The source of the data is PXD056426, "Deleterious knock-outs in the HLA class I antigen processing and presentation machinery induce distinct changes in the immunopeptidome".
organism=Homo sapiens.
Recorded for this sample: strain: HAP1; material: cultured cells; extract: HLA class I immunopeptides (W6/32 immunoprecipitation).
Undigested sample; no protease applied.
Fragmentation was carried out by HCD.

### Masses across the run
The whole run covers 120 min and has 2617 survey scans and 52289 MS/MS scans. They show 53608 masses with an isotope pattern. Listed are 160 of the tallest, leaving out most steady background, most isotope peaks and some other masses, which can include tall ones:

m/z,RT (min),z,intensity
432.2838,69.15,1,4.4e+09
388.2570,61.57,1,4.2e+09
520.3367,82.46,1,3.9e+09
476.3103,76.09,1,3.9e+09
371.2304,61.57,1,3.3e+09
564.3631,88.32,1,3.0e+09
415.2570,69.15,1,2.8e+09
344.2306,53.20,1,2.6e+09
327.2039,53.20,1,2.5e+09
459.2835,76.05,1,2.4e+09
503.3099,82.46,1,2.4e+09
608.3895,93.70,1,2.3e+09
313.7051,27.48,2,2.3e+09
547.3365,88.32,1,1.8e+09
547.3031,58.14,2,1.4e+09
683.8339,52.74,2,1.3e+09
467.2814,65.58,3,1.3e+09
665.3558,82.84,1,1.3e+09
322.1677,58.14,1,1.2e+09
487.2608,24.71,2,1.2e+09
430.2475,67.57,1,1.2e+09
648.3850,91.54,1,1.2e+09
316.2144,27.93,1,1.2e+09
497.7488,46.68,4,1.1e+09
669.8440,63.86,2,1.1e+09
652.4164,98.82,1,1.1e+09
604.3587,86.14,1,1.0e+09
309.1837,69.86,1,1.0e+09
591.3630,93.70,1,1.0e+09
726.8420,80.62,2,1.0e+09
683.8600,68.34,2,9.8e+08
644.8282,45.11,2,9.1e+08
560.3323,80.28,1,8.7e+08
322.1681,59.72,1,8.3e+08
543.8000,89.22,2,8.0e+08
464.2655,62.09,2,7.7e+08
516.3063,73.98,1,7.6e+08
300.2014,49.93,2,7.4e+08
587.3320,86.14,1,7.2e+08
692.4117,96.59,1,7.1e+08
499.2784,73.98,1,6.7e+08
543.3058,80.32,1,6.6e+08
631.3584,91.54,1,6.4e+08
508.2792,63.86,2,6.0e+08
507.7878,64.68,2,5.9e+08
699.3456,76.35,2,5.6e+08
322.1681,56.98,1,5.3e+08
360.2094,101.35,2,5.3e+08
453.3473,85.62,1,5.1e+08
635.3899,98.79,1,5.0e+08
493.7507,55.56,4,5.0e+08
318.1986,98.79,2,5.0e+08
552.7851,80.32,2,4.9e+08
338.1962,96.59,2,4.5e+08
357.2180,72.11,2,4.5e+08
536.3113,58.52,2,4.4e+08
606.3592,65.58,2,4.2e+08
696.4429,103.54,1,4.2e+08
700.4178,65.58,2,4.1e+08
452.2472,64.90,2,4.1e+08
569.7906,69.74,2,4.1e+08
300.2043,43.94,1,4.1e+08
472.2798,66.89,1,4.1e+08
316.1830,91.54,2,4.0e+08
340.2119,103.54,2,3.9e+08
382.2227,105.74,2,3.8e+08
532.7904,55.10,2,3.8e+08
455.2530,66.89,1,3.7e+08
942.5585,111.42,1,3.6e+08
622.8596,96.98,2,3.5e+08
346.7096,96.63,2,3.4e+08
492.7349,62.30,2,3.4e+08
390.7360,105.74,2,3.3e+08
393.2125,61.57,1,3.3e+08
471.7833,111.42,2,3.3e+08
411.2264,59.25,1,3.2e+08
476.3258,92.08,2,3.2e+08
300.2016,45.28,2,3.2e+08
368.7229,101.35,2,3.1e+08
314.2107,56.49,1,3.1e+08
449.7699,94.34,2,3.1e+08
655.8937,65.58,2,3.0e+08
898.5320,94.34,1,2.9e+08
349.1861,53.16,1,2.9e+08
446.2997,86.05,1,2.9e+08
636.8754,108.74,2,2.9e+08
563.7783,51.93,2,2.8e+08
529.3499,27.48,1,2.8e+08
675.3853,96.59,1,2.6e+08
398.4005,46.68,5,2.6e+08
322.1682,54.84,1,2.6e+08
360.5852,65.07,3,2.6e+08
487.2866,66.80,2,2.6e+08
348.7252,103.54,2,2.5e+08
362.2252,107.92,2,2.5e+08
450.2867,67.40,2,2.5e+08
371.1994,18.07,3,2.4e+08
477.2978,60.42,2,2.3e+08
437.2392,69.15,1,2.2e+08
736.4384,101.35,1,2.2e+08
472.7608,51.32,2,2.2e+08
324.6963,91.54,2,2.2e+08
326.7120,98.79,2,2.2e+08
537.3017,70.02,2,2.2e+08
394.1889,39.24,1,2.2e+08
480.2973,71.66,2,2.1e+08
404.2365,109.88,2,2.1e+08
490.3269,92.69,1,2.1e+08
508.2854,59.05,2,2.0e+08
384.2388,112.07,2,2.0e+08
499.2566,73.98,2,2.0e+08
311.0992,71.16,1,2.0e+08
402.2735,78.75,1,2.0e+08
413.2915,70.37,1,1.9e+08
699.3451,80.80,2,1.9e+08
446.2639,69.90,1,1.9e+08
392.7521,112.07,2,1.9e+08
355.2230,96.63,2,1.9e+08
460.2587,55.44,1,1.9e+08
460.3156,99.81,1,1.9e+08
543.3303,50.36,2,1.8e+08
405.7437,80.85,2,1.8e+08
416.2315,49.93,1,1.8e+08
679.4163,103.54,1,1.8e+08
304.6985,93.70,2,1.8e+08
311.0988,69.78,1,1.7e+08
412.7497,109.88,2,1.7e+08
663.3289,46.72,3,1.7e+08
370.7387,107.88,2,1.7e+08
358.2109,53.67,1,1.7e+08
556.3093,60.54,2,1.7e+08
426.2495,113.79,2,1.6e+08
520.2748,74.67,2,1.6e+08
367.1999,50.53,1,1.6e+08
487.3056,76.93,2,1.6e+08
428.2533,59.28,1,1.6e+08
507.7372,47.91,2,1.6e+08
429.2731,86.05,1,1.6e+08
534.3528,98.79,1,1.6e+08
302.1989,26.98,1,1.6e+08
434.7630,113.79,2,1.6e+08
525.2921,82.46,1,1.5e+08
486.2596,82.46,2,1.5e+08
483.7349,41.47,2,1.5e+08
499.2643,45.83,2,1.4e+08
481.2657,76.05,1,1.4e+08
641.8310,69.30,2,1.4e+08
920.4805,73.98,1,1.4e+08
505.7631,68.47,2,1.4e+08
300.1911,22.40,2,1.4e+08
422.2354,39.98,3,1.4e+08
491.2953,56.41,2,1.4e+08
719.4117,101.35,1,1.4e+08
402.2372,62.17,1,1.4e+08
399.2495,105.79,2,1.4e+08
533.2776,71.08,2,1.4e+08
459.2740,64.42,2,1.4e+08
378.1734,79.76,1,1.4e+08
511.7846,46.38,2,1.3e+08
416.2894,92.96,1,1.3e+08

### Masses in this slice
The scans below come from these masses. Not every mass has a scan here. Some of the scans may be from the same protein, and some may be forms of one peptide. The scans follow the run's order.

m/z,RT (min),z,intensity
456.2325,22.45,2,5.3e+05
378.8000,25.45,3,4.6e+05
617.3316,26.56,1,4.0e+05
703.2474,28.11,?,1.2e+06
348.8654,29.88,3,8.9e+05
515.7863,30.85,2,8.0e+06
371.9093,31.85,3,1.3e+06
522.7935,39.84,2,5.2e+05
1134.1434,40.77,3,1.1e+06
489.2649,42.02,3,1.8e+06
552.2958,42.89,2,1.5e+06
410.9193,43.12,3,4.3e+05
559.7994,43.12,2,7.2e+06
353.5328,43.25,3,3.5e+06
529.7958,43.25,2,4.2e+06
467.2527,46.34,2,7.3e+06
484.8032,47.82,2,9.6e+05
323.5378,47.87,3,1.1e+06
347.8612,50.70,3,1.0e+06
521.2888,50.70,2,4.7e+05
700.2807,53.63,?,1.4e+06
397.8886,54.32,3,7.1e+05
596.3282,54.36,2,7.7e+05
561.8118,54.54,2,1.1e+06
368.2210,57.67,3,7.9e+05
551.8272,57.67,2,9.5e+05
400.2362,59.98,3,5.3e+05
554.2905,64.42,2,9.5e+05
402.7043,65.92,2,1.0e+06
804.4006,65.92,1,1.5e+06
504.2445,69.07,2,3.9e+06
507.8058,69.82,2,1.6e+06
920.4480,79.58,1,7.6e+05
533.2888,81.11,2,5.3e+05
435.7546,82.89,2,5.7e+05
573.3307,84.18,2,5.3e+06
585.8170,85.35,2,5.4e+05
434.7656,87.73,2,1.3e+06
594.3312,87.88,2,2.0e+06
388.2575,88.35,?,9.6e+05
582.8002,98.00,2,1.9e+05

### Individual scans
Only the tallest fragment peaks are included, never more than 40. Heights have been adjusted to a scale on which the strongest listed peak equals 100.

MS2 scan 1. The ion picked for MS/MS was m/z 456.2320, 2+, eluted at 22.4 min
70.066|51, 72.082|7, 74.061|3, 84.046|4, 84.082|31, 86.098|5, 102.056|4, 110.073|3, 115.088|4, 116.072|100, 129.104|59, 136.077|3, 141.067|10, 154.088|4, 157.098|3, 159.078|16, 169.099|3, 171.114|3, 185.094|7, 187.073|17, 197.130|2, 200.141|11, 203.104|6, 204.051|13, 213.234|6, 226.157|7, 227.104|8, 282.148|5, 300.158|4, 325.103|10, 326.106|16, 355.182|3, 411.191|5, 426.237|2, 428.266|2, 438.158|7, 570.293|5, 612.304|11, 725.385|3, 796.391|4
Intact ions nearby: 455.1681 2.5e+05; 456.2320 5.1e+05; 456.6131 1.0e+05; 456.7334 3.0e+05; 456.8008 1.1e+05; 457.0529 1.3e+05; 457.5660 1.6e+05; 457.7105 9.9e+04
Peptide call: GEAKPEPSP
Assignment confidence: confident
From: DNA (cytosine-5)-methyltransferase 1 (DNMT1, P26358)
Assigned peaks:
- y1, 116.072
- y2, 203.104
- y3, 300.158
- y7, 725.385
- b2, 187.073
- b6, 612.304
- b7²⁺, 355.182
- b8, 796.391
- y2-H2O, 185.094
- y3-H2O, 282.148
- y4-H2O, 411.191
- a2, 159.078
- int. AK, 200.141
- int. KP, 226.157
- int. PE, 227.104
- int. EAKP, 426.237
- imm. P, 70.066
- imm. E-H2O, 84.046
- imm. K-NH3, 84.082
- imm. E, 102.056

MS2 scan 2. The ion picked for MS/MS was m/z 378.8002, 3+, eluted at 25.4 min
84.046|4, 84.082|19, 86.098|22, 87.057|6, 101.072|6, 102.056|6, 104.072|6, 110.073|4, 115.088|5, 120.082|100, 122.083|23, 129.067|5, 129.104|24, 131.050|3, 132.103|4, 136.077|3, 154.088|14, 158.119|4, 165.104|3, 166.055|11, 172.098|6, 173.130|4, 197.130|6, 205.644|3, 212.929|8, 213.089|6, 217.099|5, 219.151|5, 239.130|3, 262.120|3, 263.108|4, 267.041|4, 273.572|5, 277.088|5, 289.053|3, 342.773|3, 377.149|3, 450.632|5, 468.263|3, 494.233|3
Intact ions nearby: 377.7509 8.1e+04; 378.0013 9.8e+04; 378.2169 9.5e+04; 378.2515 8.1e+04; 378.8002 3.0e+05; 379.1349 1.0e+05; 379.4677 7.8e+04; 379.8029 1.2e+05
Peptide call: no peptide assigned

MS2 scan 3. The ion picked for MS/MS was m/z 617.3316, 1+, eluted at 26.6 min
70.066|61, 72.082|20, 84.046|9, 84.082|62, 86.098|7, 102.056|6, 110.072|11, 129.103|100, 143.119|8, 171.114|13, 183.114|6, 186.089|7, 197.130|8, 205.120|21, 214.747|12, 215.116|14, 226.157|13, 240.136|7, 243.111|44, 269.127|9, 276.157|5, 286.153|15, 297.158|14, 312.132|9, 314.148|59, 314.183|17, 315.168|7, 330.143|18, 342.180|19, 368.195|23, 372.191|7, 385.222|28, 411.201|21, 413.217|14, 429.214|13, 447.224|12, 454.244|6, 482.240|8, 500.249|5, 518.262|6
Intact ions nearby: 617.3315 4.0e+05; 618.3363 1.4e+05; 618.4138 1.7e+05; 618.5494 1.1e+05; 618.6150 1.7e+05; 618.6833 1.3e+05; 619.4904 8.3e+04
Peptide call: VAGGGASV
Assignment confidence: confident
From: ATP-citrate synthase (ACLY, P53396)
Assigned peaks:
- y2, 205.120
- y3, 276.157
- y6, 447.224
- y7, 518.262
- b2, 171.114
- b5, 342.180
- b6, 413.217
- b7, 500.249
- y4-H2O, 315.168
- y5-H2O, 372.191
- y6-H2O, 429.214
- b7-H2O, 482.240
- a2, 143.119
- a5, 314.183
- a6, 385.222
- int. AGG, 186.089
- int. AGGG, 243.111
- imm. V, 72.082

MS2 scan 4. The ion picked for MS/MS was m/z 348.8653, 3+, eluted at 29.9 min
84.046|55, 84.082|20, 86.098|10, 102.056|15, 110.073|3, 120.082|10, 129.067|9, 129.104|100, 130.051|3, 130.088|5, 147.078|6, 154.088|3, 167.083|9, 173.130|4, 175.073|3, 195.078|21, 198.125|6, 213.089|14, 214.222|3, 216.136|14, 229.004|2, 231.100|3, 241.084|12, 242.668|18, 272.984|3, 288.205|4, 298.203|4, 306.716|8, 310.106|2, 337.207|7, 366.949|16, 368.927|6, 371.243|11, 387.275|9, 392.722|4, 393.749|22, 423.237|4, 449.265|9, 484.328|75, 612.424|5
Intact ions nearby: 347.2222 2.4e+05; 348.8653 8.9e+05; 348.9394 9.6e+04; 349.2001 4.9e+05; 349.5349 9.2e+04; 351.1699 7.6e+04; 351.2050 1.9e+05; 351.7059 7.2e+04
Peptide call: EESSKPVRL
Assignment confidence: confident
From: General transcription factor IIF subunit 2 (GTF2F2, P13984)
Assigned peaks:
- y2, 288.205
- y3, 387.275
- y4, 484.328
- y4²⁺, 242.668
- y5, 612.424
- y5²⁺, 306.716
- y7²⁺, 393.749
- y5-NH3²⁺, 298.203
- y8-H2O²⁺, 449.265
- b2-H2O, 241.084
- a1, 102.056
- a2, 231.100
- imm. E-H2O, 84.046
- imm. K-NH3, 84.082
- imm. L/I, 86.098

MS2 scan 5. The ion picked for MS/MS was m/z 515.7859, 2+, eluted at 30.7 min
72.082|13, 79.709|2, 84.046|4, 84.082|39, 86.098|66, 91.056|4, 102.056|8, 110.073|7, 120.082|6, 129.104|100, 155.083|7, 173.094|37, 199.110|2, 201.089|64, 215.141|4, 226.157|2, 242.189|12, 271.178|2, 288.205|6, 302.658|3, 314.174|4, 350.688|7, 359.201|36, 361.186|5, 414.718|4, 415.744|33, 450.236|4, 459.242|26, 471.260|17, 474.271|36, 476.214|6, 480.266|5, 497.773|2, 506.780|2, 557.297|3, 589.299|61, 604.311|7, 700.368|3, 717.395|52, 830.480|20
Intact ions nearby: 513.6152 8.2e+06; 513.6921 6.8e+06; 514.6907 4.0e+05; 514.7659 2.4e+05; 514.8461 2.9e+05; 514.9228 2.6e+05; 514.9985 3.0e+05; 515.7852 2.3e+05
Peptide call: AEIKDGERL
Assignment confidence: confident
From: Coatomer subunit beta' (COPB2, P35606)
Assigned peaks:
- y2, 288.205
- y4, 474.271
- y5, 589.299
- y6, 717.395
- y6²⁺, 359.201
- y7, 830.480
- y7²⁺, 415.744
- y8²⁺, 480.266
- b2, 201.089
- b3, 314.174
- b5, 557.297
- b8²⁺, 450.236
- y2-NH3, 271.178
- y6-NH3, 700.368
- y6-NH3²⁺, 350.688
- y8-H2O²⁺, 471.260
- a2, 173.094
- precursor-H2O²⁺, 506.780
- int. IK, 242.189
- imm. E-H2O, 84.046
- imm. K-NH3, 84.082
- imm. L/I, 86.098
- imm. E, 102.056

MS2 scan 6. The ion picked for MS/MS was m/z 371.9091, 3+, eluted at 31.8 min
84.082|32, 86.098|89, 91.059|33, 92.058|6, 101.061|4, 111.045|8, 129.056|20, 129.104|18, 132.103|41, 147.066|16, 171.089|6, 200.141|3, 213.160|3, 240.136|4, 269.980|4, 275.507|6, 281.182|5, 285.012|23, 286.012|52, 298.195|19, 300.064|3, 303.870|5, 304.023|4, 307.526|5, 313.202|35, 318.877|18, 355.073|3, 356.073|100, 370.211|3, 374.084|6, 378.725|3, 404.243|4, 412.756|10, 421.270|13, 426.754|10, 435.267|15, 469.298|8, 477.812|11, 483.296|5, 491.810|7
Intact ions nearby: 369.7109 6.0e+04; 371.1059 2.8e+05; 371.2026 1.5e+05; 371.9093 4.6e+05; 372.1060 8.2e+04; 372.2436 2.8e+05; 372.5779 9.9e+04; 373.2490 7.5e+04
Peptide call: KEQKKNILL
Assignment confidence: probable
From: E1A-binding protein p400 (EP400, Q96L91)
Assigned peaks:
- y1, 132.103
- b6²⁺, 378.725
- b7²⁺, 435.267
- b8²⁺, 491.810
- b2-H2O, 240.136
- b6-NH3²⁺, 370.211
- b7-NH3²⁺, 426.754
- b8-NH3²⁺, 483.296
- imm. K-NH3, 84.082
- imm. L/I, 86.098

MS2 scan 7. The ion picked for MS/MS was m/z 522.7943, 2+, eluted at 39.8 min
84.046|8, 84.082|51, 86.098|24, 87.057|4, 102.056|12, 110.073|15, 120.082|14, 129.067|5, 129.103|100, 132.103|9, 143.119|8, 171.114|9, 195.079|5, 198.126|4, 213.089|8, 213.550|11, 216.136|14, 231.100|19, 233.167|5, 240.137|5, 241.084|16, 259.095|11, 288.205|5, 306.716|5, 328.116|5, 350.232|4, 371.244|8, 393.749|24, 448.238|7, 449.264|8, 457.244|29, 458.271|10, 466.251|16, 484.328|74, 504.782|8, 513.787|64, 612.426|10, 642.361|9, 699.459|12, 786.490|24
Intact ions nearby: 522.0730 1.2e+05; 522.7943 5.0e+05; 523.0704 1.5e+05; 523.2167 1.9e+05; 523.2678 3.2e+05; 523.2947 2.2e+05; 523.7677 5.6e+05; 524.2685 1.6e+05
Same neutral mass as scan 4, in a different charge state, but 10 min later. Recurring here: scan 4's y2, y4, y5, y5²⁺ and y7²⁺.
Peptide call: EESSKPVRL
Assignment confidence: confident
From: General transcription factor IIF subunit 2 (GTF2F2, P13984)
Assigned peaks:
- y1, 132.103
- y2, 288.205
- y4, 484.328
- y5, 612.426
- y5²⁺, 306.716
- y6, 699.459
- y6²⁺, 350.232
- y7, 786.490
- y7²⁺, 393.749
- y8²⁺, 458.271
- b2, 259.095
- b8²⁺, 457.244
- y8-H2O²⁺, 449.264
- b2-H2O, 241.084
- b3-H2O, 328.116
- b8-H2O²⁺, 448.238
- a1, 102.056
- a2, 231.100
- precursor-H2O²⁺, 513.787
- int. SK-H2O, 198.126
- int. SK, 216.136
- imm. E-H2O, 84.046
- imm. K-NH3, 84.082
- imm. L/I, 86.098

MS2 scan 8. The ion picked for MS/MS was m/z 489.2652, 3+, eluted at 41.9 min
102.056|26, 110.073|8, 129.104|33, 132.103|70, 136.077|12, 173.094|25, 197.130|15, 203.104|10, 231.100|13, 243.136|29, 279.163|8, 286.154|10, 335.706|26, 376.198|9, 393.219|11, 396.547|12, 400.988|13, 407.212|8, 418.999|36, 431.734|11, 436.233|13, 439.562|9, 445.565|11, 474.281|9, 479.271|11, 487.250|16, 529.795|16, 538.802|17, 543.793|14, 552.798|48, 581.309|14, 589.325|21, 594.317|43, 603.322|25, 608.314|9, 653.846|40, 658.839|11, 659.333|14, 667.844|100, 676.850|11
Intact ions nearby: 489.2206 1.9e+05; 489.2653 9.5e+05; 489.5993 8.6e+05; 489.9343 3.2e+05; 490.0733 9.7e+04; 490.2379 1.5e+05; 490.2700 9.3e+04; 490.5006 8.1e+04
Peptide call: REYREKIETEL
Assignment confidence: confident
From: 14-3-3 protein zeta/delta (YWHAZ, P63104)
Assigned peaks:
- y1, 132.103
- b2, 286.154
- b6²⁺, 431.734
- b8²⁺, 552.798
- b9²⁺, 603.322
- b10²⁺, 667.844
- y2-H2O, 243.136
- b7-H2O²⁺, 479.271
- b8-H2O²⁺, 543.793
- b9-H2O²⁺, 594.317
- b10-H2O²⁺, 658.839
- b10-NH3²⁺, 659.333
- int. ET-CO, 203.104
- int. ET, 231.100
- imm. E, 102.056
- imm. Y, 136.077

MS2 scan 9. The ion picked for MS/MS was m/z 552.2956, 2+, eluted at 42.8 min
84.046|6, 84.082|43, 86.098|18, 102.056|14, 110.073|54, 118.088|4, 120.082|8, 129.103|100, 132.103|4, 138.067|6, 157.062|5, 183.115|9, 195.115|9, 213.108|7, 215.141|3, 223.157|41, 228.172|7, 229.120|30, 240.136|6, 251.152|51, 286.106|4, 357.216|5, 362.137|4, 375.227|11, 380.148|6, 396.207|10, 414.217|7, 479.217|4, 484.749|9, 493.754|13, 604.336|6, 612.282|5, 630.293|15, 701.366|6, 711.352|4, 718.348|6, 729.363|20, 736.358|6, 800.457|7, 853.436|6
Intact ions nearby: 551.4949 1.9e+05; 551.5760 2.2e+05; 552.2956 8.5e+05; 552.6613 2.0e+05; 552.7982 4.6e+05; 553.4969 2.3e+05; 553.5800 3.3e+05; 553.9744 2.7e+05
Peptide call: HLYSEVKEV
Assignment confidence: confident
From: Probable helicase senataxin (SETX, Q7Z333)
Assigned peaks:
- y1, 118.088
- y3, 375.227
- y7, 853.436
- b2, 251.152
- b3, 414.217
- b5, 630.293
- b6, 729.363
- b8²⁺, 493.754
- y2-H2O, 229.120
- y3-H2O, 357.216
- b3-H2O, 396.207
- b5-H2O, 612.282
- b6-H2O, 711.352
- b8-H2O²⁺, 484.749
- a2, 223.157
- a6, 701.366
- int. VK, 228.172
- int. YSE-H2O, 362.137
- int. YSE, 380.148
- int. YSEV, 479.217
- imm. E-H2O, 84.046
- imm. K-NH3, 84.082
- imm. L/I, 86.098
- imm. E, 102.056
- imm. H, 110.073

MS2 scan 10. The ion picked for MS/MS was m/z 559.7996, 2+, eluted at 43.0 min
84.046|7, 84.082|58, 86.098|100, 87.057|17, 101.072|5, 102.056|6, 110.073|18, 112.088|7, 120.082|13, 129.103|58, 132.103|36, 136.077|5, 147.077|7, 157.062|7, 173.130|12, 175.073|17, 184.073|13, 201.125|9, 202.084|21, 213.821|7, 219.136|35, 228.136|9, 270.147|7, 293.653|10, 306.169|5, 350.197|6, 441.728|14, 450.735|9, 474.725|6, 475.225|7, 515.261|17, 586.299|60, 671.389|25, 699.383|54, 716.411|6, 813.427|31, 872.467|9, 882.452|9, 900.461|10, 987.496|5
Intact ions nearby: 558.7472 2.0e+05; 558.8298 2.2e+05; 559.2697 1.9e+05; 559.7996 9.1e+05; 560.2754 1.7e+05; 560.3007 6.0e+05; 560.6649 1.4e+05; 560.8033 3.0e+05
Peptide call: RETQAINSSL
Assignment confidence: confident
From: Kinesin-like protein KIFC1 (KIFC1, Q9BW19)
Assigned peaks:
- y1, 132.103
- y2, 219.136
- y3, 306.169
- b4, 515.261
- b5, 586.299
- b5²⁺, 293.653
- b6, 699.383
- b6²⁺, 350.197
- b7, 813.427
- b8, 900.461
- b8²⁺, 450.735
- b9, 987.496
- y2-H2O, 201.125
- b8-H2O, 882.452
- b8-H2O²⁺, 441.728
- a6, 671.389
- a8, 872.467
- int. SS-CO, 147.077
- int. SS-H2O, 157.062
- int. SS, 175.073
- int. NS-H2O, 184.073
- int. NS, 202.084
- int. IN, 228.136
- imm. E-H2O, 84.046
- imm. L/I, 86.098
- imm. N, 87.057
- imm. Q, 101.072
- imm. E, 102.056
- imm. R-NH3, 112.088

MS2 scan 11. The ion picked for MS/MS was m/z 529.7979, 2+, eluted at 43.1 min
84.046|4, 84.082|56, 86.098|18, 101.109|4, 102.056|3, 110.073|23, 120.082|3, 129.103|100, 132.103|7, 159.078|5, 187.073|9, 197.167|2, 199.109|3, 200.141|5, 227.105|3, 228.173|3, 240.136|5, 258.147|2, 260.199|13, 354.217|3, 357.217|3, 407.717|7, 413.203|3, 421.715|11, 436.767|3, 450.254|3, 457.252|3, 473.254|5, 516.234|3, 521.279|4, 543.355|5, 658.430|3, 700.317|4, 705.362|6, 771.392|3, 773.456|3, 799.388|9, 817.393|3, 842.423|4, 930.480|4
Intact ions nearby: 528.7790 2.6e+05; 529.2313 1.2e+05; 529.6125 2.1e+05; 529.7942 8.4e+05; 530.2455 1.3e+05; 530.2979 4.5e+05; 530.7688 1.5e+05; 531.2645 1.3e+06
Peptide call: KEEEPSVKL
Assignment confidence: confident
From: Charged multivesicular body protein 4a (CHMP4A, Q9BY43)
Assigned peaks:
- y1, 132.103
- y2, 260.199
- y5, 543.355
- y8, 930.480
- b2, 258.147
- b4, 516.234
- b6, 700.317
- b7, 799.388
- b2-H2O, 240.136
- a1, 101.109
- a7, 771.392
- precursor-NH3²⁺, 521.279
- int. EPSV, 413.203
- imm. E-H2O, 84.046
- imm. K-NH3, 84.082
- imm. L/I, 86.098
- imm. E, 102.056

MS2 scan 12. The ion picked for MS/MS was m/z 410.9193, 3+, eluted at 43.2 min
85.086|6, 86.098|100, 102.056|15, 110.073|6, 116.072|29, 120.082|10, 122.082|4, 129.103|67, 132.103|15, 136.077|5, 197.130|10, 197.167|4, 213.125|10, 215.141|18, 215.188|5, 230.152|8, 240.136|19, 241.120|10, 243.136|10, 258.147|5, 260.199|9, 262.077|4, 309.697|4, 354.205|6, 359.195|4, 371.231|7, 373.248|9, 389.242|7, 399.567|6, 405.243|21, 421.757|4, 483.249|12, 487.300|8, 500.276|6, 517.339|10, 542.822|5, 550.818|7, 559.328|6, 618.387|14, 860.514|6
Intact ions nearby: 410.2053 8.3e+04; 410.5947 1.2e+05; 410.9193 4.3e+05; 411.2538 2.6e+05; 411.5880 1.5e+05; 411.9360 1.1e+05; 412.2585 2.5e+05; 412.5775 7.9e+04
Peptide call: KELEITKEKL
Assignment confidence: confident
From: Centrosomal protein of 290 kDa (CEP290, O15078)
Assigned peaks:
- y1, 132.103
- y2, 260.199
- y3, 389.242
- y4, 517.339
- y5, 618.387
- y5²⁺, 309.697
- y7, 860.514
- y8²⁺, 487.300
- b2, 258.147
- b3, 371.231
- b4, 500.276
- b7²⁺, 421.757
- y9-H2O²⁺, 542.822
- b2-H2O, 240.136
- b2-NH3, 241.120
- b3-NH3, 354.205
- b4-NH3, 483.249
- a2, 230.152
- precursor-NH3³⁺, 405.243
- int. IT-H2O, 197.130
- int. IT, 215.141
- int. EL, 243.136
- int. TKE, 359.195
- imm. L/I, 86.098
- imm. E, 102.056

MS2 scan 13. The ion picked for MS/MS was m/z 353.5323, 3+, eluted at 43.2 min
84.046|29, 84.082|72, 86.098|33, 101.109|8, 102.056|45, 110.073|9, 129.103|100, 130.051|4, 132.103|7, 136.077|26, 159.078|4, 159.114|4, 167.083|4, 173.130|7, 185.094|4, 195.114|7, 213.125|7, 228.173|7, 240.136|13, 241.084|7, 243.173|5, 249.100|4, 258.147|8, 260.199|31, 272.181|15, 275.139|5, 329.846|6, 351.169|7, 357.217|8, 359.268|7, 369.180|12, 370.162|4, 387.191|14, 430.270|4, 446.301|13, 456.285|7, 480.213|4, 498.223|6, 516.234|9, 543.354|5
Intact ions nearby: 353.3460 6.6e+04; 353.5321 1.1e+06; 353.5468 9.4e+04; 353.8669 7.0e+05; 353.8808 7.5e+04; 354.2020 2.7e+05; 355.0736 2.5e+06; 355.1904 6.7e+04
Same neutral mass as scan 11, at another charge and at about the same time. Recurring here: that scan's b2, b4, y1, y2 and y5.
Peptide call: KEEEPSVKL
Assignment confidence: confident
From: Charged multivesicular body protein 4a (CHMP4A, Q9BY43)
Assigned peaks:
- y1, 132.103
- y2, 260.199
- y3, 359.268
- y4, 446.301
- y5, 543.354
- y5²⁺, 272.181
- b2, 258.147
- b3, 387.191
- b4, 516.234
- y2-NH3, 243.173
- b2-H2O, 240.136
- b3-H2O, 369.180
- b3-NH3, 370.162
- b3-H2O²⁺, 185.094
- b4-H2O, 498.223
- a1, 101.109
- imm. E-H2O, 84.046
- imm. K-NH3, 84.082
- imm. L/I, 86.098
- imm. E, 102.056

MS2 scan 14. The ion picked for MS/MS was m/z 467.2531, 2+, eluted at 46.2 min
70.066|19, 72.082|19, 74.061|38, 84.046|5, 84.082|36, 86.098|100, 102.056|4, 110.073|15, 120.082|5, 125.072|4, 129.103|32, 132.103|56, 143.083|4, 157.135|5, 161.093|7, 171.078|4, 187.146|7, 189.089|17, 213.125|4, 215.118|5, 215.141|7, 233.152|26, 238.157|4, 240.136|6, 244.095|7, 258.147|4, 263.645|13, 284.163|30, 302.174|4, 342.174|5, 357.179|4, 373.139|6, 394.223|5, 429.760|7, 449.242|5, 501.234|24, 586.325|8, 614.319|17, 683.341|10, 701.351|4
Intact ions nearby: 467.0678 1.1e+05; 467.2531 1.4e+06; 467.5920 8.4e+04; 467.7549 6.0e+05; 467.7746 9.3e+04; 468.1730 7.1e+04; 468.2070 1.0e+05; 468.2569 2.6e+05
Peptide call: KEDGAISTI
Assignment confidence: probable
Also possible: KEAGDLSTL [unlikely]
From: T-complex protein 1 subunit theta (CCT8, P50990)
Assigned peaks for the first candidate:
- y1, 132.103
- y2, 233.152
- b2, 258.147
- b5, 501.234
- b6, 614.319
- b7, 701.351
- y2-H2O, 215.141
- y3-H2O, 302.174
- b2-H2O, 240.136
- b7-H2O, 683.341
- b7-H2O²⁺, 342.174
- a6, 586.325
- int. ST-CO, 161.093
- int. ST-H2O, 171.078
- int. ST, 189.089
- int. DGA, 244.095
- int. DGAI, 357.179
- int. EDGA, 373.139
- imm. T, 74.061
- imm. E-H2O, 84.046
- imm. K-NH3, 84.082
- imm. L/I, 86.098
- imm. E, 102.056

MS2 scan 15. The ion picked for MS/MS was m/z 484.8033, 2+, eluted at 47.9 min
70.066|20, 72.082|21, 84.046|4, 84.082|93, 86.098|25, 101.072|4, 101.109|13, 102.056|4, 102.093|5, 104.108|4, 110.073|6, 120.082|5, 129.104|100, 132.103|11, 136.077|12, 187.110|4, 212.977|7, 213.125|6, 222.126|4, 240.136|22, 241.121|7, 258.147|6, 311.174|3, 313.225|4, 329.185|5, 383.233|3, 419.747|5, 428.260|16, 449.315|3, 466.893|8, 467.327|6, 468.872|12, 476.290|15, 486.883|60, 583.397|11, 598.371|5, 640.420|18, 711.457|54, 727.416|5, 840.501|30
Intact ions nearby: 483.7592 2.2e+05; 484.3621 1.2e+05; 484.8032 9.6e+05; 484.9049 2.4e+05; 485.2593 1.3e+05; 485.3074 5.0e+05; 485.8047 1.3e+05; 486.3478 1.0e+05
Peptide call: KEAGPVVRL
Assignment confidence: confident
From: Disks large homolog 3 (DLG3, Q92796)
Assigned peaks:
- y1, 132.103
- y5, 583.397
- y6, 640.420
- y7, 711.457
- y8, 840.501
- b2, 258.147
- b3, 329.185
- b2-H2O, 240.136
- b2-NH3, 241.121
- b3-H2O, 311.174
- a1, 101.109
- precursor-NH3²⁺, 476.290
- imm. P, 70.066
- imm. V, 72.082
- imm. E-H2O, 84.046
- imm. K-NH3, 84.082
- imm. L/I, 86.098
- imm. E, 102.056

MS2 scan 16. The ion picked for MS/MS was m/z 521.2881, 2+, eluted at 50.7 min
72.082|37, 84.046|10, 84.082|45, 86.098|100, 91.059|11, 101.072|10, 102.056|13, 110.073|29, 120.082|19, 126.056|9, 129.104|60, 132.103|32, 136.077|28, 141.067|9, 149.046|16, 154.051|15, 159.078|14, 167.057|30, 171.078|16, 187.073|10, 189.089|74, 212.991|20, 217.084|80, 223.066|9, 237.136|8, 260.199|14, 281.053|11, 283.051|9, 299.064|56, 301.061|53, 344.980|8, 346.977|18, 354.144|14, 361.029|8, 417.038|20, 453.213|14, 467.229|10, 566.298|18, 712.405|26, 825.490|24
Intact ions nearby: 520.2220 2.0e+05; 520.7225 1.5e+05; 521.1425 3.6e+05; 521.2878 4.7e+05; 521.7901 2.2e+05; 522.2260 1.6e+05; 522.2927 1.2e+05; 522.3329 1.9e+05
Peptide call: SELSEHVKL
Assignment confidence: confident
From: Rho GTPase-activating protein 1 (ARHGAP1, Q07960)
Assigned peaks:
- y1, 132.103
- y2, 260.199
- y6, 712.405
- y7, 825.490
- b2, 217.084
- a2, 189.089
- int. HV, 237.136
- int. SEH, 354.144
- int. SEHV, 453.213
- int. LSEH, 467.229
- imm. V, 72.082
- imm. E-H2O, 84.046
- imm. K-NH3, 84.082
- imm. L/I, 86.098
- imm. E, 102.056
- imm. H, 110.073

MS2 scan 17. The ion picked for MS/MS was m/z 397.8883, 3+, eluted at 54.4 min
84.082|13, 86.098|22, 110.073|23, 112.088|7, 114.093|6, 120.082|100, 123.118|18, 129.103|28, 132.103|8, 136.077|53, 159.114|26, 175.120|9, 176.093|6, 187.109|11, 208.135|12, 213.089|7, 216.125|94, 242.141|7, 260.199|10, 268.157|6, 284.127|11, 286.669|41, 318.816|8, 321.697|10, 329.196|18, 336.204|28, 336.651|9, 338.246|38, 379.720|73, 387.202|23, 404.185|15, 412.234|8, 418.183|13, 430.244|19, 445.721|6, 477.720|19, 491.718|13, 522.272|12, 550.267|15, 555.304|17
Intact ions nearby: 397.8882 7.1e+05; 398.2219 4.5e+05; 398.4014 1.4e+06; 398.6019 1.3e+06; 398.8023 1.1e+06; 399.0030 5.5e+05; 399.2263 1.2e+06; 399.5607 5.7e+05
Peptide call: RETYPDAVKI
Assignment confidence: probable
From: Non-structural maintenance of chromosomes element 1 homolog (NSMCE1, Q8WV22)
Assigned peaks:
- y1, 132.103
- y2, 260.199
- y6²⁺, 321.697
- b3, 387.202
- b4, 550.267
- y1-H2O, 114.093
- b9-NH3²⁺, 522.272
- imm. K-NH3, 84.082
- imm. L/I, 86.098
- imm. R-NH3, 112.088
- imm. Y, 136.077

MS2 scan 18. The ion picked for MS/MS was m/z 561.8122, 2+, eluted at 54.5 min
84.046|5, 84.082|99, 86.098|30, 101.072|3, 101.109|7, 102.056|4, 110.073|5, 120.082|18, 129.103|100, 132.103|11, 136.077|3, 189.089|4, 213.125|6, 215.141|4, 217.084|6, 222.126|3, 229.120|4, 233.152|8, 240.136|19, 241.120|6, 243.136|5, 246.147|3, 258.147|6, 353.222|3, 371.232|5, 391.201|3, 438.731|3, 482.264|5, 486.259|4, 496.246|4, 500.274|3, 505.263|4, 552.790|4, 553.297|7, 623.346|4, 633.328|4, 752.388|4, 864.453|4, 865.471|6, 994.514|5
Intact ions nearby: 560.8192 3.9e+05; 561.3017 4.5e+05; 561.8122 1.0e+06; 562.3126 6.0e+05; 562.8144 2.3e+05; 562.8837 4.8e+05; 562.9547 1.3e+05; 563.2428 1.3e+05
Peptide call: KELEKFDTL
Assignment confidence: confident
From: Delayed-rectifier potassium channel regulatory subunit KCNS3 (KCNS3, Q9BQ31)
Assigned peaks:
- y1, 132.103
- y2, 233.152
- y5, 623.346
- y6, 752.388
- y7, 865.471
- y8, 994.514
- b2, 258.147
- b3, 371.232
- b4, 500.274
- y2-H2O, 215.141
- b2-H2O, 240.136
- b2-NH3, 241.120
- b3-H2O, 353.222
- b4-H2O, 482.264
- a1, 101.109
- precursor-NH3²⁺, 553.297
- int. KFD, 391.201
- imm. E-H2O, 84.046
- imm. K-NH3, 84.082
- imm. L/I, 86.098
- imm. E, 102.056
- imm. F, 120.082

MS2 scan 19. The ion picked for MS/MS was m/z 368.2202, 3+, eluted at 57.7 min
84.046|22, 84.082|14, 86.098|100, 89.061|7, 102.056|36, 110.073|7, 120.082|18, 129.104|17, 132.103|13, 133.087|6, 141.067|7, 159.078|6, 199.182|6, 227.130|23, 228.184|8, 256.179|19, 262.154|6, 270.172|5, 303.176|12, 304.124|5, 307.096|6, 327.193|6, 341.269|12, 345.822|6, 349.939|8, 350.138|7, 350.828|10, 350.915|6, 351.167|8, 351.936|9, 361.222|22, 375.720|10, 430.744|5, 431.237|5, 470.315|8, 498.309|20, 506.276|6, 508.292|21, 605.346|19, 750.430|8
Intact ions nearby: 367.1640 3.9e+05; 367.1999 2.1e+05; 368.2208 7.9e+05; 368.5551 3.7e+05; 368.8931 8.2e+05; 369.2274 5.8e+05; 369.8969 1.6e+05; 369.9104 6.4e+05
Peptide call: RVIEPFSRV
Assignment confidence: confident
From: 26S proteasome non-ATPase regulatory subunit 11 (PSMD11, O00231)
Assigned peaks:
- y3, 361.222
- y4, 508.292
- y5, 605.346
- y5²⁺, 303.176
- b2, 256.179
- b4, 498.309
- b2-NH3²⁺, 120.082
- a2, 228.184
- a3, 341.269
- a4, 470.315
- imm. E-H2O, 84.046
- imm. L/I, 86.098
- imm. E, 102.056

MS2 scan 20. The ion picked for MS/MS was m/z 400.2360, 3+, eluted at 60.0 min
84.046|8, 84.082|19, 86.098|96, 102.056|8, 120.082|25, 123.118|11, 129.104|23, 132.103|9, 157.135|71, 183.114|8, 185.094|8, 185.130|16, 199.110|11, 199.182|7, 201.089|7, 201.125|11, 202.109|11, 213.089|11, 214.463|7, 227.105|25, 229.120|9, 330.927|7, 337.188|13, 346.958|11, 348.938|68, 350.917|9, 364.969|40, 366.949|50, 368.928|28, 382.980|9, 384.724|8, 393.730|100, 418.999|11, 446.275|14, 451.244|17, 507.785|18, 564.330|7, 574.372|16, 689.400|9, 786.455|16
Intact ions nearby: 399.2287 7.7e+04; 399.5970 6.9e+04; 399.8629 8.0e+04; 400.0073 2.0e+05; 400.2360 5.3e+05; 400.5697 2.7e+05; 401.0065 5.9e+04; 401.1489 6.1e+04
Peptide call: ALLDPDKGTRL
Assignment confidence: confident
From: Protein DOP1B (DOP1B, Q9Y3R5)
Assigned peaks:
- y1, 132.103
- y4, 446.275
- y5, 574.372
- y6, 689.400
- y7, 786.455
- y7²⁺, 393.730
- y8²⁺, 451.244
- y9²⁺, 507.785
- y10²⁺, 564.330
- b2, 185.130
- y7-H2O²⁺, 384.724
- a2, 157.135
- int. DP-CO, 185.094
- int. LD-CO, 201.125
- int. DP, 213.089
- int. LD, 229.120
- imm. K-NH3, 84.082
- imm. L/I, 86.098

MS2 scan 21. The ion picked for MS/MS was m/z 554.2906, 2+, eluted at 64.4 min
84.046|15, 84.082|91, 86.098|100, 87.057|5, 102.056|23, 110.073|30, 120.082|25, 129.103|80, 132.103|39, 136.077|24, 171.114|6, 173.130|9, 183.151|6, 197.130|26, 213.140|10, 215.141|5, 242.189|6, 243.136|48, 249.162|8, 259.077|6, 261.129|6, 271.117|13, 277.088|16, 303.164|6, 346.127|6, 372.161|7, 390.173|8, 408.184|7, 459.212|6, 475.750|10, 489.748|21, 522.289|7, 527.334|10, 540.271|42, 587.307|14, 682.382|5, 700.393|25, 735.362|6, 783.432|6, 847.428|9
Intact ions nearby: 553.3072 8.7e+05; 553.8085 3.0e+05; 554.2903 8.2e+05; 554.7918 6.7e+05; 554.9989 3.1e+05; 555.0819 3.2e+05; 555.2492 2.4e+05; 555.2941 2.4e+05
Peptide call: KLSEEIM(ox)EI
Assignment confidence: probable
Also possible: KESLELM(ox)EL [unlikely]
From: Centromere protein R (ITGB3BP, Q13352)
Assigned peaks for the first candidate:
- y1, 132.103
- y3, 408.184
- b2, 242.189
- b5, 587.307
- b6, 700.393
- b7, 847.428
- y2-H2O, 243.136
- y3-H2O, 390.173
- b6-H2O, 682.382
- b7-CH4SO, 783.432
- precursor-CH4SO²⁺, 522.289
- int. SEE, 346.127
- int. LSEE, 459.212
- imm. E-H2O, 84.046
- imm. K-NH3, 84.082
- imm. L/I, 86.098
- imm. E, 102.056

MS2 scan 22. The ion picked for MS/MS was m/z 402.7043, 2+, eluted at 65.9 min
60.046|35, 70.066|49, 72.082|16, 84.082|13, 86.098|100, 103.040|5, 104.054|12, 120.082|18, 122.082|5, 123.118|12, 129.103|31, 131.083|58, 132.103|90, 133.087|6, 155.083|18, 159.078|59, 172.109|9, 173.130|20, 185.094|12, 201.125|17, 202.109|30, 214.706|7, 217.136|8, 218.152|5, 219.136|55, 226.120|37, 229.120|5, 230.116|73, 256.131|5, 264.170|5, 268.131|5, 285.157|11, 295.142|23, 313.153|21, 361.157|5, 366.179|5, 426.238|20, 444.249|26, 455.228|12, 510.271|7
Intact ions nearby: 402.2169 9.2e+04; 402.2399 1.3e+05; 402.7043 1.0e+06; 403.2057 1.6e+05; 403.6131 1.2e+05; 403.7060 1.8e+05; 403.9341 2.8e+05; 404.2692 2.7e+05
Peptide call: SAAMPGASL
Assignment confidence: confident
From: Beta-1,4-galactosyltransferase 1 (B4GALT1, P15291)
Assigned peaks:
- y1, 132.103
- y2, 219.136
- y5, 444.249
- b2, 159.078
- b3, 230.116
- b4, 361.157
- y2-H2O, 201.125
- y5-H2O, 426.238
- a1, 60.046
- a2, 131.083
- int. PG, 155.083
- int. PGA, 226.120
- int. PGAS, 313.153
- imm. P, 70.066
- imm. L/I, 86.098
- imm. M, 104.054

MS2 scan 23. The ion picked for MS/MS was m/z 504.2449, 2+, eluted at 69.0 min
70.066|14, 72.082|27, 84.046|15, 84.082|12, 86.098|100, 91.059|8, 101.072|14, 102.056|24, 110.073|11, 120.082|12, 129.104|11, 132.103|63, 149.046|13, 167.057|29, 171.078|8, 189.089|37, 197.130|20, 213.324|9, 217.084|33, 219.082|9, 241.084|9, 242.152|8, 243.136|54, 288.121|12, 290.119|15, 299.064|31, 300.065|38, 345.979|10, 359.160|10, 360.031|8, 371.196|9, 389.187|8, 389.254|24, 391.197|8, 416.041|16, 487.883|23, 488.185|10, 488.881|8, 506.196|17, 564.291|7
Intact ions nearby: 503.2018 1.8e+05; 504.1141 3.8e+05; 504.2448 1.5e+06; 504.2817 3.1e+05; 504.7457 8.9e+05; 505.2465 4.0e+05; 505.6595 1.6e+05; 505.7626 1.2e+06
Peptide call: SEAAM(ox)LQEL
Assignment confidence: confident
From: Protein arginine N-methyltransferase 5 (PRMT5, O14744)
Assigned peaks:
- y1, 132.103
- b2, 217.084
- b3, 288.121
- b4, 359.160
- b5, 506.196
- y2-H2O, 243.136
- y3-H2O, 371.196
- b5-H2O, 488.185
- a2, 189.089
- int. AM(ox), 219.082
- int. LQ, 242.152
- int. AAM(ox), 290.119
- int. M(ox)LQ, 389.187
- imm. E-H2O, 84.046
- imm. L/I, 86.098
- imm. Q, 101.072
- imm. E, 102.056

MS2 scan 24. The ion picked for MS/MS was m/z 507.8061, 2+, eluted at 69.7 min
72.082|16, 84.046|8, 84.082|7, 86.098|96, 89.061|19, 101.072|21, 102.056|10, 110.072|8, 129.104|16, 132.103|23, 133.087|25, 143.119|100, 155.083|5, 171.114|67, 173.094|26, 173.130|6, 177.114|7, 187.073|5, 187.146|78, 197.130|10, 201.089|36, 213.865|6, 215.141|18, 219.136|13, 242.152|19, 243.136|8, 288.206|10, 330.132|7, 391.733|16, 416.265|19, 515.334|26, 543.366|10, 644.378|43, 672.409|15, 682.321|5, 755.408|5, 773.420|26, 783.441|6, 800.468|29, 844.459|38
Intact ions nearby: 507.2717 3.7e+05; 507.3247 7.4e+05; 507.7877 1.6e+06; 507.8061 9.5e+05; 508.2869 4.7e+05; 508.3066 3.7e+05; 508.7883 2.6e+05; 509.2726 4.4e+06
Peptide call: TLQEARALL
Assignment confidence: probable
From: Latent-transforming growth factor beta-binding protein 4 (LTBP4, Q8N2S1)
Assigned peaks:
- y1, 132.103
- y5, 543.366
- y6, 672.409
- y7, 800.468
- b2, 215.141
- y7-NH3, 783.441
- y7-H2O²⁺, 391.733
- b2-H2O, 197.130
- a2, 187.146
- imm. E-H2O, 84.046
- imm. L/I, 86.098
- imm. Q, 101.072
- imm. E, 102.056

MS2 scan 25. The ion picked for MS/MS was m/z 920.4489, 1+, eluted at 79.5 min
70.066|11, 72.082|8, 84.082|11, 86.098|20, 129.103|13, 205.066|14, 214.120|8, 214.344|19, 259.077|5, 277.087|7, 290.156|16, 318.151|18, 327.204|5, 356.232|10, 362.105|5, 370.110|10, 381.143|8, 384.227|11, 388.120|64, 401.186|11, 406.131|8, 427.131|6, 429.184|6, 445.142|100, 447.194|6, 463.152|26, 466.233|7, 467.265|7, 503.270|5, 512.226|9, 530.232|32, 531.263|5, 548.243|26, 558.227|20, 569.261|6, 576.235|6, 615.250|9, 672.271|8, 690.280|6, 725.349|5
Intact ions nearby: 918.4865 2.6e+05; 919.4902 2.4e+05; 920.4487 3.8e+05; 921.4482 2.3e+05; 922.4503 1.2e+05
Peptide call: EEM(ox)GIGGVL
Assignment confidence: confident
From: ATP-citrate synthase (ACLY, P53396)
Assigned peaks:
- b3, 406.131
- b4, 463.152
- b5, 576.235
- b7, 690.280
- y4-H2O, 327.204
- b4-H2O, 445.142
- b5-H2O, 558.227
- b6-CH4SO, 569.261
- b6-H2O, 615.250
- b7-H2O, 672.271
- b8-CH4SO, 725.349
- a5, 548.243
- int. GGV, 214.120
- int. M(ox)GI, 318.151
- int. EM(ox)GI, 447.194
- imm. V, 72.082
- imm. L/I, 86.098

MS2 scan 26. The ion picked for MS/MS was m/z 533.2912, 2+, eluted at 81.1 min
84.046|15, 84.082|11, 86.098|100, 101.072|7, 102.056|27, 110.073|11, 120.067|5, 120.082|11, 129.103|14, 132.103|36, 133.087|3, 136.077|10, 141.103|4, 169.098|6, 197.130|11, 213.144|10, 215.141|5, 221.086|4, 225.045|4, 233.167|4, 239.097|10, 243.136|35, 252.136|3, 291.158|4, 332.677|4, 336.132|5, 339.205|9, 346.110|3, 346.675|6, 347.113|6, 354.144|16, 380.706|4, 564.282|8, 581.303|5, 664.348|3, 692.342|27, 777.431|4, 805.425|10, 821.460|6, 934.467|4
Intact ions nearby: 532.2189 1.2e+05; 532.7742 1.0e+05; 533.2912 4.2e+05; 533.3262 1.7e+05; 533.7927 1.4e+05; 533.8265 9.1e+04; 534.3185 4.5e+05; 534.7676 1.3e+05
Peptide call: SEHPLQIEL
Assignment confidence: probable
From: Protein DOP1B (DOP1B, Q9Y3R5)
Assigned peaks:
- y1, 132.103
- b3, 354.144
- b5, 564.282
- b6, 692.342
- b6²⁺, 346.675
- b7, 805.425
- b8, 934.467
- y2-H2O, 243.136
- b3-H2O, 336.132
- a6, 664.348
- a7, 777.431
- int. PLQ, 339.205
- imm. E-H2O, 84.046
- imm. L/I, 86.098
- imm. Q, 101.072
- imm. E, 102.056
- imm. H, 110.073

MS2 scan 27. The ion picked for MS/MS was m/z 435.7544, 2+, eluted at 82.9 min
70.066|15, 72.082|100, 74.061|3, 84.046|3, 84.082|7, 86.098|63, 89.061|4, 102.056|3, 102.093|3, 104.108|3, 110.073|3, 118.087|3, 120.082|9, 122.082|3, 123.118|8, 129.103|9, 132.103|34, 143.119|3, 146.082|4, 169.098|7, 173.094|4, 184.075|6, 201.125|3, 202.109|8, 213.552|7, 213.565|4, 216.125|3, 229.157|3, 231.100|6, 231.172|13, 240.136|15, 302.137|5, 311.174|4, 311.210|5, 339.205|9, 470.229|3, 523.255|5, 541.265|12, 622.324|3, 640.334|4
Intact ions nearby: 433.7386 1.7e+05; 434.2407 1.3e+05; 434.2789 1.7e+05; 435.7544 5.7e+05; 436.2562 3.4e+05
Peptide call: TEAPAAVVI
Assignment confidence: confident
From: rRNA methyltransferase 3, mitochondrial (MRM3, Q9HC36)
Assigned peaks:
- y1, 132.103
- y2, 231.172
- b2, 231.100
- b3, 302.137
- b5, 470.229
- b6, 541.265
- b7, 640.334
- b6-H2O, 523.255
- b7-H2O, 622.324
- a1, 74.061
- int. AP, 169.098
- int. APA, 240.136
- int. APAA, 311.174
- int. PAAV, 339.205
- imm. P, 70.066
- imm. V, 72.082
- imm. E-H2O, 84.046
- imm. L/I, 86.098
- imm. E, 102.056

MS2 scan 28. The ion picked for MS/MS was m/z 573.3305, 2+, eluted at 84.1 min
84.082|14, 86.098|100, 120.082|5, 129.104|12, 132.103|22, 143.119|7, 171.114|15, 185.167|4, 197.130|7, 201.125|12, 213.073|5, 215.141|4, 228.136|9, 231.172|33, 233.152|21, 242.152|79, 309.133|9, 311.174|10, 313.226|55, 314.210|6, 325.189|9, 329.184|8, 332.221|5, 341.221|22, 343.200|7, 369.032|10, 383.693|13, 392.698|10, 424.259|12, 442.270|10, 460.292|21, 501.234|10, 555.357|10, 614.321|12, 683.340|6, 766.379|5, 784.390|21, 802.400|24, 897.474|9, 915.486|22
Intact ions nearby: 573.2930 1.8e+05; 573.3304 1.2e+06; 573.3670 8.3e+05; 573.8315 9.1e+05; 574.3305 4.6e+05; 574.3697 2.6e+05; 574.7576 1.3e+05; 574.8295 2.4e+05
Compared with scan 14, this peptide measures about 212.15 Da heavier. Shared peaks include that scan's b5, b6 and y1.
Peptide call: KEDGAISTIVL
Assignment confidence: confident
From: T-complex protein 1 subunit theta (CCT8, P50990)
Assigned peaks:
- y1, 132.103
- y2, 231.172
- b5, 501.234
- b6, 614.321
- b8, 802.400
- b9, 915.486
- b7-H2O, 683.340
- b8-H2O, 784.390
- b8-H2O²⁺, 392.698
- b9-H2O, 897.474
- int. GAI, 242.152
- int. TIV, 314.210
- int. GAIS, 329.184
- imm. K-NH3, 84.082
- imm. L/I, 86.098

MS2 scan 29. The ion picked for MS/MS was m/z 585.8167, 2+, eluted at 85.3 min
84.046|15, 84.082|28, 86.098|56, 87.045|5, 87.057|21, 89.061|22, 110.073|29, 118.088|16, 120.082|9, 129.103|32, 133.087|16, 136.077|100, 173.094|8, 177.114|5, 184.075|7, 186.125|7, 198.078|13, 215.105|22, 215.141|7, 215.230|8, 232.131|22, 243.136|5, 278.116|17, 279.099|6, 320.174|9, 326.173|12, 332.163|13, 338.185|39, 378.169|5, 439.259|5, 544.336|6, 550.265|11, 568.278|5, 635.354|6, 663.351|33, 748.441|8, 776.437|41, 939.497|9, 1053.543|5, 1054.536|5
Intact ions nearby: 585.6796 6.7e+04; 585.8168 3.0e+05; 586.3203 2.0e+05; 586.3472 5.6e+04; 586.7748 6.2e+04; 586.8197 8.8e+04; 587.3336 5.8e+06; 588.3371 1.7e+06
Peptide call: SLHPDLIYNV
Assignment confidence: confident
From: Coronin-1B (CORO1B, Q9BR76)
Assigned peaks:
- y1, 118.088
- y2, 232.131
- b3, 338.185
- b5, 550.265
- b6, 663.351
- b7, 776.437
- b8, 939.497
- b9, 1053.543
- y2-NH3, 215.105
- y3-NH3, 378.169
- b3-H2O, 320.174
- a6, 635.354
- a7, 748.441
- int. YN, 278.116
- int. PDL, 326.173
- int. PDLI, 439.259
- imm. L/I, 86.098
- imm. N, 87.057
- imm. H, 110.073
- imm. Y, 136.077
- b9 13C, 1054.536

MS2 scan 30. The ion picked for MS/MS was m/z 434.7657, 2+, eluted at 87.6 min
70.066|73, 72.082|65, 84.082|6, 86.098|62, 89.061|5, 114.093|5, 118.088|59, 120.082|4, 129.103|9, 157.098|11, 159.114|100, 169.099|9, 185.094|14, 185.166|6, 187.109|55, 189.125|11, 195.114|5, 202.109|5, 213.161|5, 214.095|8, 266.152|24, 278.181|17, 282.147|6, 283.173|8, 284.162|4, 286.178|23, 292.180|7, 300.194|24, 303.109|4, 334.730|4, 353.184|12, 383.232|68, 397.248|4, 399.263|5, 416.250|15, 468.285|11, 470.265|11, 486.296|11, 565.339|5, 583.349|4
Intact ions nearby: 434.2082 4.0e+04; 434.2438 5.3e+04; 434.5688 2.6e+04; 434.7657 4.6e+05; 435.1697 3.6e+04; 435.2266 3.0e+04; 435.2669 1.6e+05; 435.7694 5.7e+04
Peptide call: SVLVSPPAV
Assignment confidence: probable
Also possible: ALTPSLPGL [unlikely]
Assigned peaks for the first candidate:
- y1, 118.088
- y2, 189.125
- y3, 286.178
- y4, 383.232
- y5, 470.265
- b2, 187.109
- b3, 300.194
- b4, 399.263
- b5, 486.296
- b6, 583.349
- b2-H2O, 169.099
- b5-H2O, 468.285
- b6-H2O, 565.339
- a2, 159.114
- int. SP-CO, 157.098
- int. SP, 185.094
- int. VL-CO, 185.166
- int. PP, 195.114
- int. VL, 213.161
- int. PPA, 266.152
- int. SPP, 282.147
- int. VSP, 284.162
- int. SPPA, 353.184
- int. LVSP, 397.248
- imm. P, 70.066
- imm. V, 72.082
- imm. L/I, 86.098

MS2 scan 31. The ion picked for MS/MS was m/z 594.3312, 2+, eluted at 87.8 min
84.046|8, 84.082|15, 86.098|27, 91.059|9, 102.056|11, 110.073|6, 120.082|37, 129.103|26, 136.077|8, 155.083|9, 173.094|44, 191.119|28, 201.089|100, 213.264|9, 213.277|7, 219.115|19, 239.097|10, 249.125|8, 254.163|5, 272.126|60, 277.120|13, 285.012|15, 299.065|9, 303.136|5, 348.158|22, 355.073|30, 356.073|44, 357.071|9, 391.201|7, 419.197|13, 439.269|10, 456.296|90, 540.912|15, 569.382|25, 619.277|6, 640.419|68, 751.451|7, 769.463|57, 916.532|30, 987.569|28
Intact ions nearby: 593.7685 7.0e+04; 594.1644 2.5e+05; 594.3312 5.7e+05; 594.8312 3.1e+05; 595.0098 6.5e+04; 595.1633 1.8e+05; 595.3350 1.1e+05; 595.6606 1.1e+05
Peptide call: AEAFEAIPRAL
Assignment confidence: confident
From: T-complex protein 1 subunit theta (CCT8, P50990)
Assigned peaks:
- y4, 456.296
- y5, 569.382
- y6, 640.419
- y7, 769.463
- y8, 916.532
- y9, 987.569
- b2, 201.089
- b3, 272.126
- b4, 419.197
- b6, 619.277
- y4-NH3, 439.269
- y7-H2O, 751.451
- a2, 173.094
- a4, 391.201
- int. AF-CO, 191.119
- int. AF, 219.115
- int. FE-CO, 249.125
- int. PR, 254.163
- int. FE, 277.120
- int. EAF, 348.158
- imm. E-H2O, 84.046
- imm. L/I, 86.098
- imm. E, 102.056
- imm. F, 120.082

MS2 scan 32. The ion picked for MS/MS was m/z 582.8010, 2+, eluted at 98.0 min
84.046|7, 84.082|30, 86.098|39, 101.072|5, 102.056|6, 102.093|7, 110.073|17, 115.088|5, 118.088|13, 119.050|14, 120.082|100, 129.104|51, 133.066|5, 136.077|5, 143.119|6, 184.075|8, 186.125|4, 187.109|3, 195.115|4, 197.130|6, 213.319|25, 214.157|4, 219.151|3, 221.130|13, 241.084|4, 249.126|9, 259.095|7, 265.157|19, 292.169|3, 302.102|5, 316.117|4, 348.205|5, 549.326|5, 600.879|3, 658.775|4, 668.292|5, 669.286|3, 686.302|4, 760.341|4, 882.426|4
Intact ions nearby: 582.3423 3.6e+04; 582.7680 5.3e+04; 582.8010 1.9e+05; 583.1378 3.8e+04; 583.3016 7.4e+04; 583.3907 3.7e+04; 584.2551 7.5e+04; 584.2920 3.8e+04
Peptide call: no reliable match

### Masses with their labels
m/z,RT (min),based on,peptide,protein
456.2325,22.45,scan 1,GEAKPEPSP,DNMT1
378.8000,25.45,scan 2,unknown,-
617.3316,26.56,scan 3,VAGGGASV,ACLY
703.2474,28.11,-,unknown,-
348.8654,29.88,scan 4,EESSKPVRL,GTF2F2
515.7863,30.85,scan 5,AEIKDGERL,COPB2
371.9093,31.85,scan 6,KEQKKNILL,EP400
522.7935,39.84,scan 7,EESSKPVRL,GTF2F2
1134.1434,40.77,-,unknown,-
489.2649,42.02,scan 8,REYREKIETEL,YWHAZ
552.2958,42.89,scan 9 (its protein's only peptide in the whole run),HLYSEVKEV,SETX (rests on one peptide)
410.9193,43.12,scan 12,KELEITKEKL,CEP290
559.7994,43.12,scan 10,RETQAINSSL,KIFC1
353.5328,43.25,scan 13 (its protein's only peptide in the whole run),KEEEPSVKL,CHMP4A (rests on one peptide)
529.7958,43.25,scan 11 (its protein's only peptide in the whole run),KEEEPSVKL,CHMP4A (rests on one peptide)
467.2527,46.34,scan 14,KEDGAISTI,CCT8
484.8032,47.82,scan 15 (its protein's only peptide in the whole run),KEAGPVVRL,DLG3 (rests on one peptide)
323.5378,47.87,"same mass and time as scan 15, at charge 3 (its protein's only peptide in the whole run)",KEAGPVVRL,DLG3 (rests on one peptide)
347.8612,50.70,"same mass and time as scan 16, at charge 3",SELSEHVKL,ARHGAP1
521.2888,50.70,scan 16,SELSEHVKL,ARHGAP1
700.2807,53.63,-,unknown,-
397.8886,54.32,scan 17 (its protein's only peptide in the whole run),RETYPDAVKI,NSMCE1 (rests on one peptide)
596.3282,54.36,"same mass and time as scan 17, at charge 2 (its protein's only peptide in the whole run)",RETYPDAVKI,NSMCE1 (rests on one peptide)
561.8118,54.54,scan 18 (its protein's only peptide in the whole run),KELEKFDTL,KCNS3 (rests on one peptide)
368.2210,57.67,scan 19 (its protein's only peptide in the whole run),RVIEPFSRV,PSMD11 (rests on one peptide)
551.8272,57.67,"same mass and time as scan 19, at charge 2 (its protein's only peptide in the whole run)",RVIEPFSRV,PSMD11 (rests on one peptide)
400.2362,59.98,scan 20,ALLDPDKGTRL,DOP1B
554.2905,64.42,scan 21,KLSEEIM(ox)EI,ITGB3BP
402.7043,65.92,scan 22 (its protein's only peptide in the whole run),SAAMPGASL,B4GALT1 (rests on one peptide)
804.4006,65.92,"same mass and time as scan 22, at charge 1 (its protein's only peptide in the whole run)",SAAMPGASL,B4GALT1 (rests on one peptide)
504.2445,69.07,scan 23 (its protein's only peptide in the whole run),SEAAM(ox)LQEL,PRMT5 (rests on one peptide)
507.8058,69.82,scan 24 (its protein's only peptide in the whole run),TLQEARALL,LTBP4 (rests on one peptide)
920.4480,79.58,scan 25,EEM(ox)GIGGVL,ACLY
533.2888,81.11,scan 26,SEHPLQIEL,DOP1B
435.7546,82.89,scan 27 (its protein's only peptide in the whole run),TEAPAAVVI,MRM3 (rests on one peptide)
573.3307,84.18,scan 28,KEDGAISTIVL,CCT8
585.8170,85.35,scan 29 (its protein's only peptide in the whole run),SLHPDLIYNV,CORO1B (rests on one peptide)
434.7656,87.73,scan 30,SVLVSPPAV,-
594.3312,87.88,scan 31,AEAFEAIPRAL,CCT8
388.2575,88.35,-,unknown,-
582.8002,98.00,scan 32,unknown,-

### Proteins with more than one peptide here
- Scans 3 and 25: 2 peptides of ATP-citrate synthase (ACLY, P53396). These scans cover residues 279-286 and 865-873 of its 1101 residues.
- Scans 14, 28 and 31: 3 peptides of T-complex protein 1 subunit theta (CCT8, P50990). These scans cover residues 367-377 and 442-452 of its 548 residues.
- Scans 20 and 26: 2 peptides of Protein DOP1B (DOP1B, Q9Y3R5). These scans cover residues 919-929 and 1433-1441 of its 2298 residues.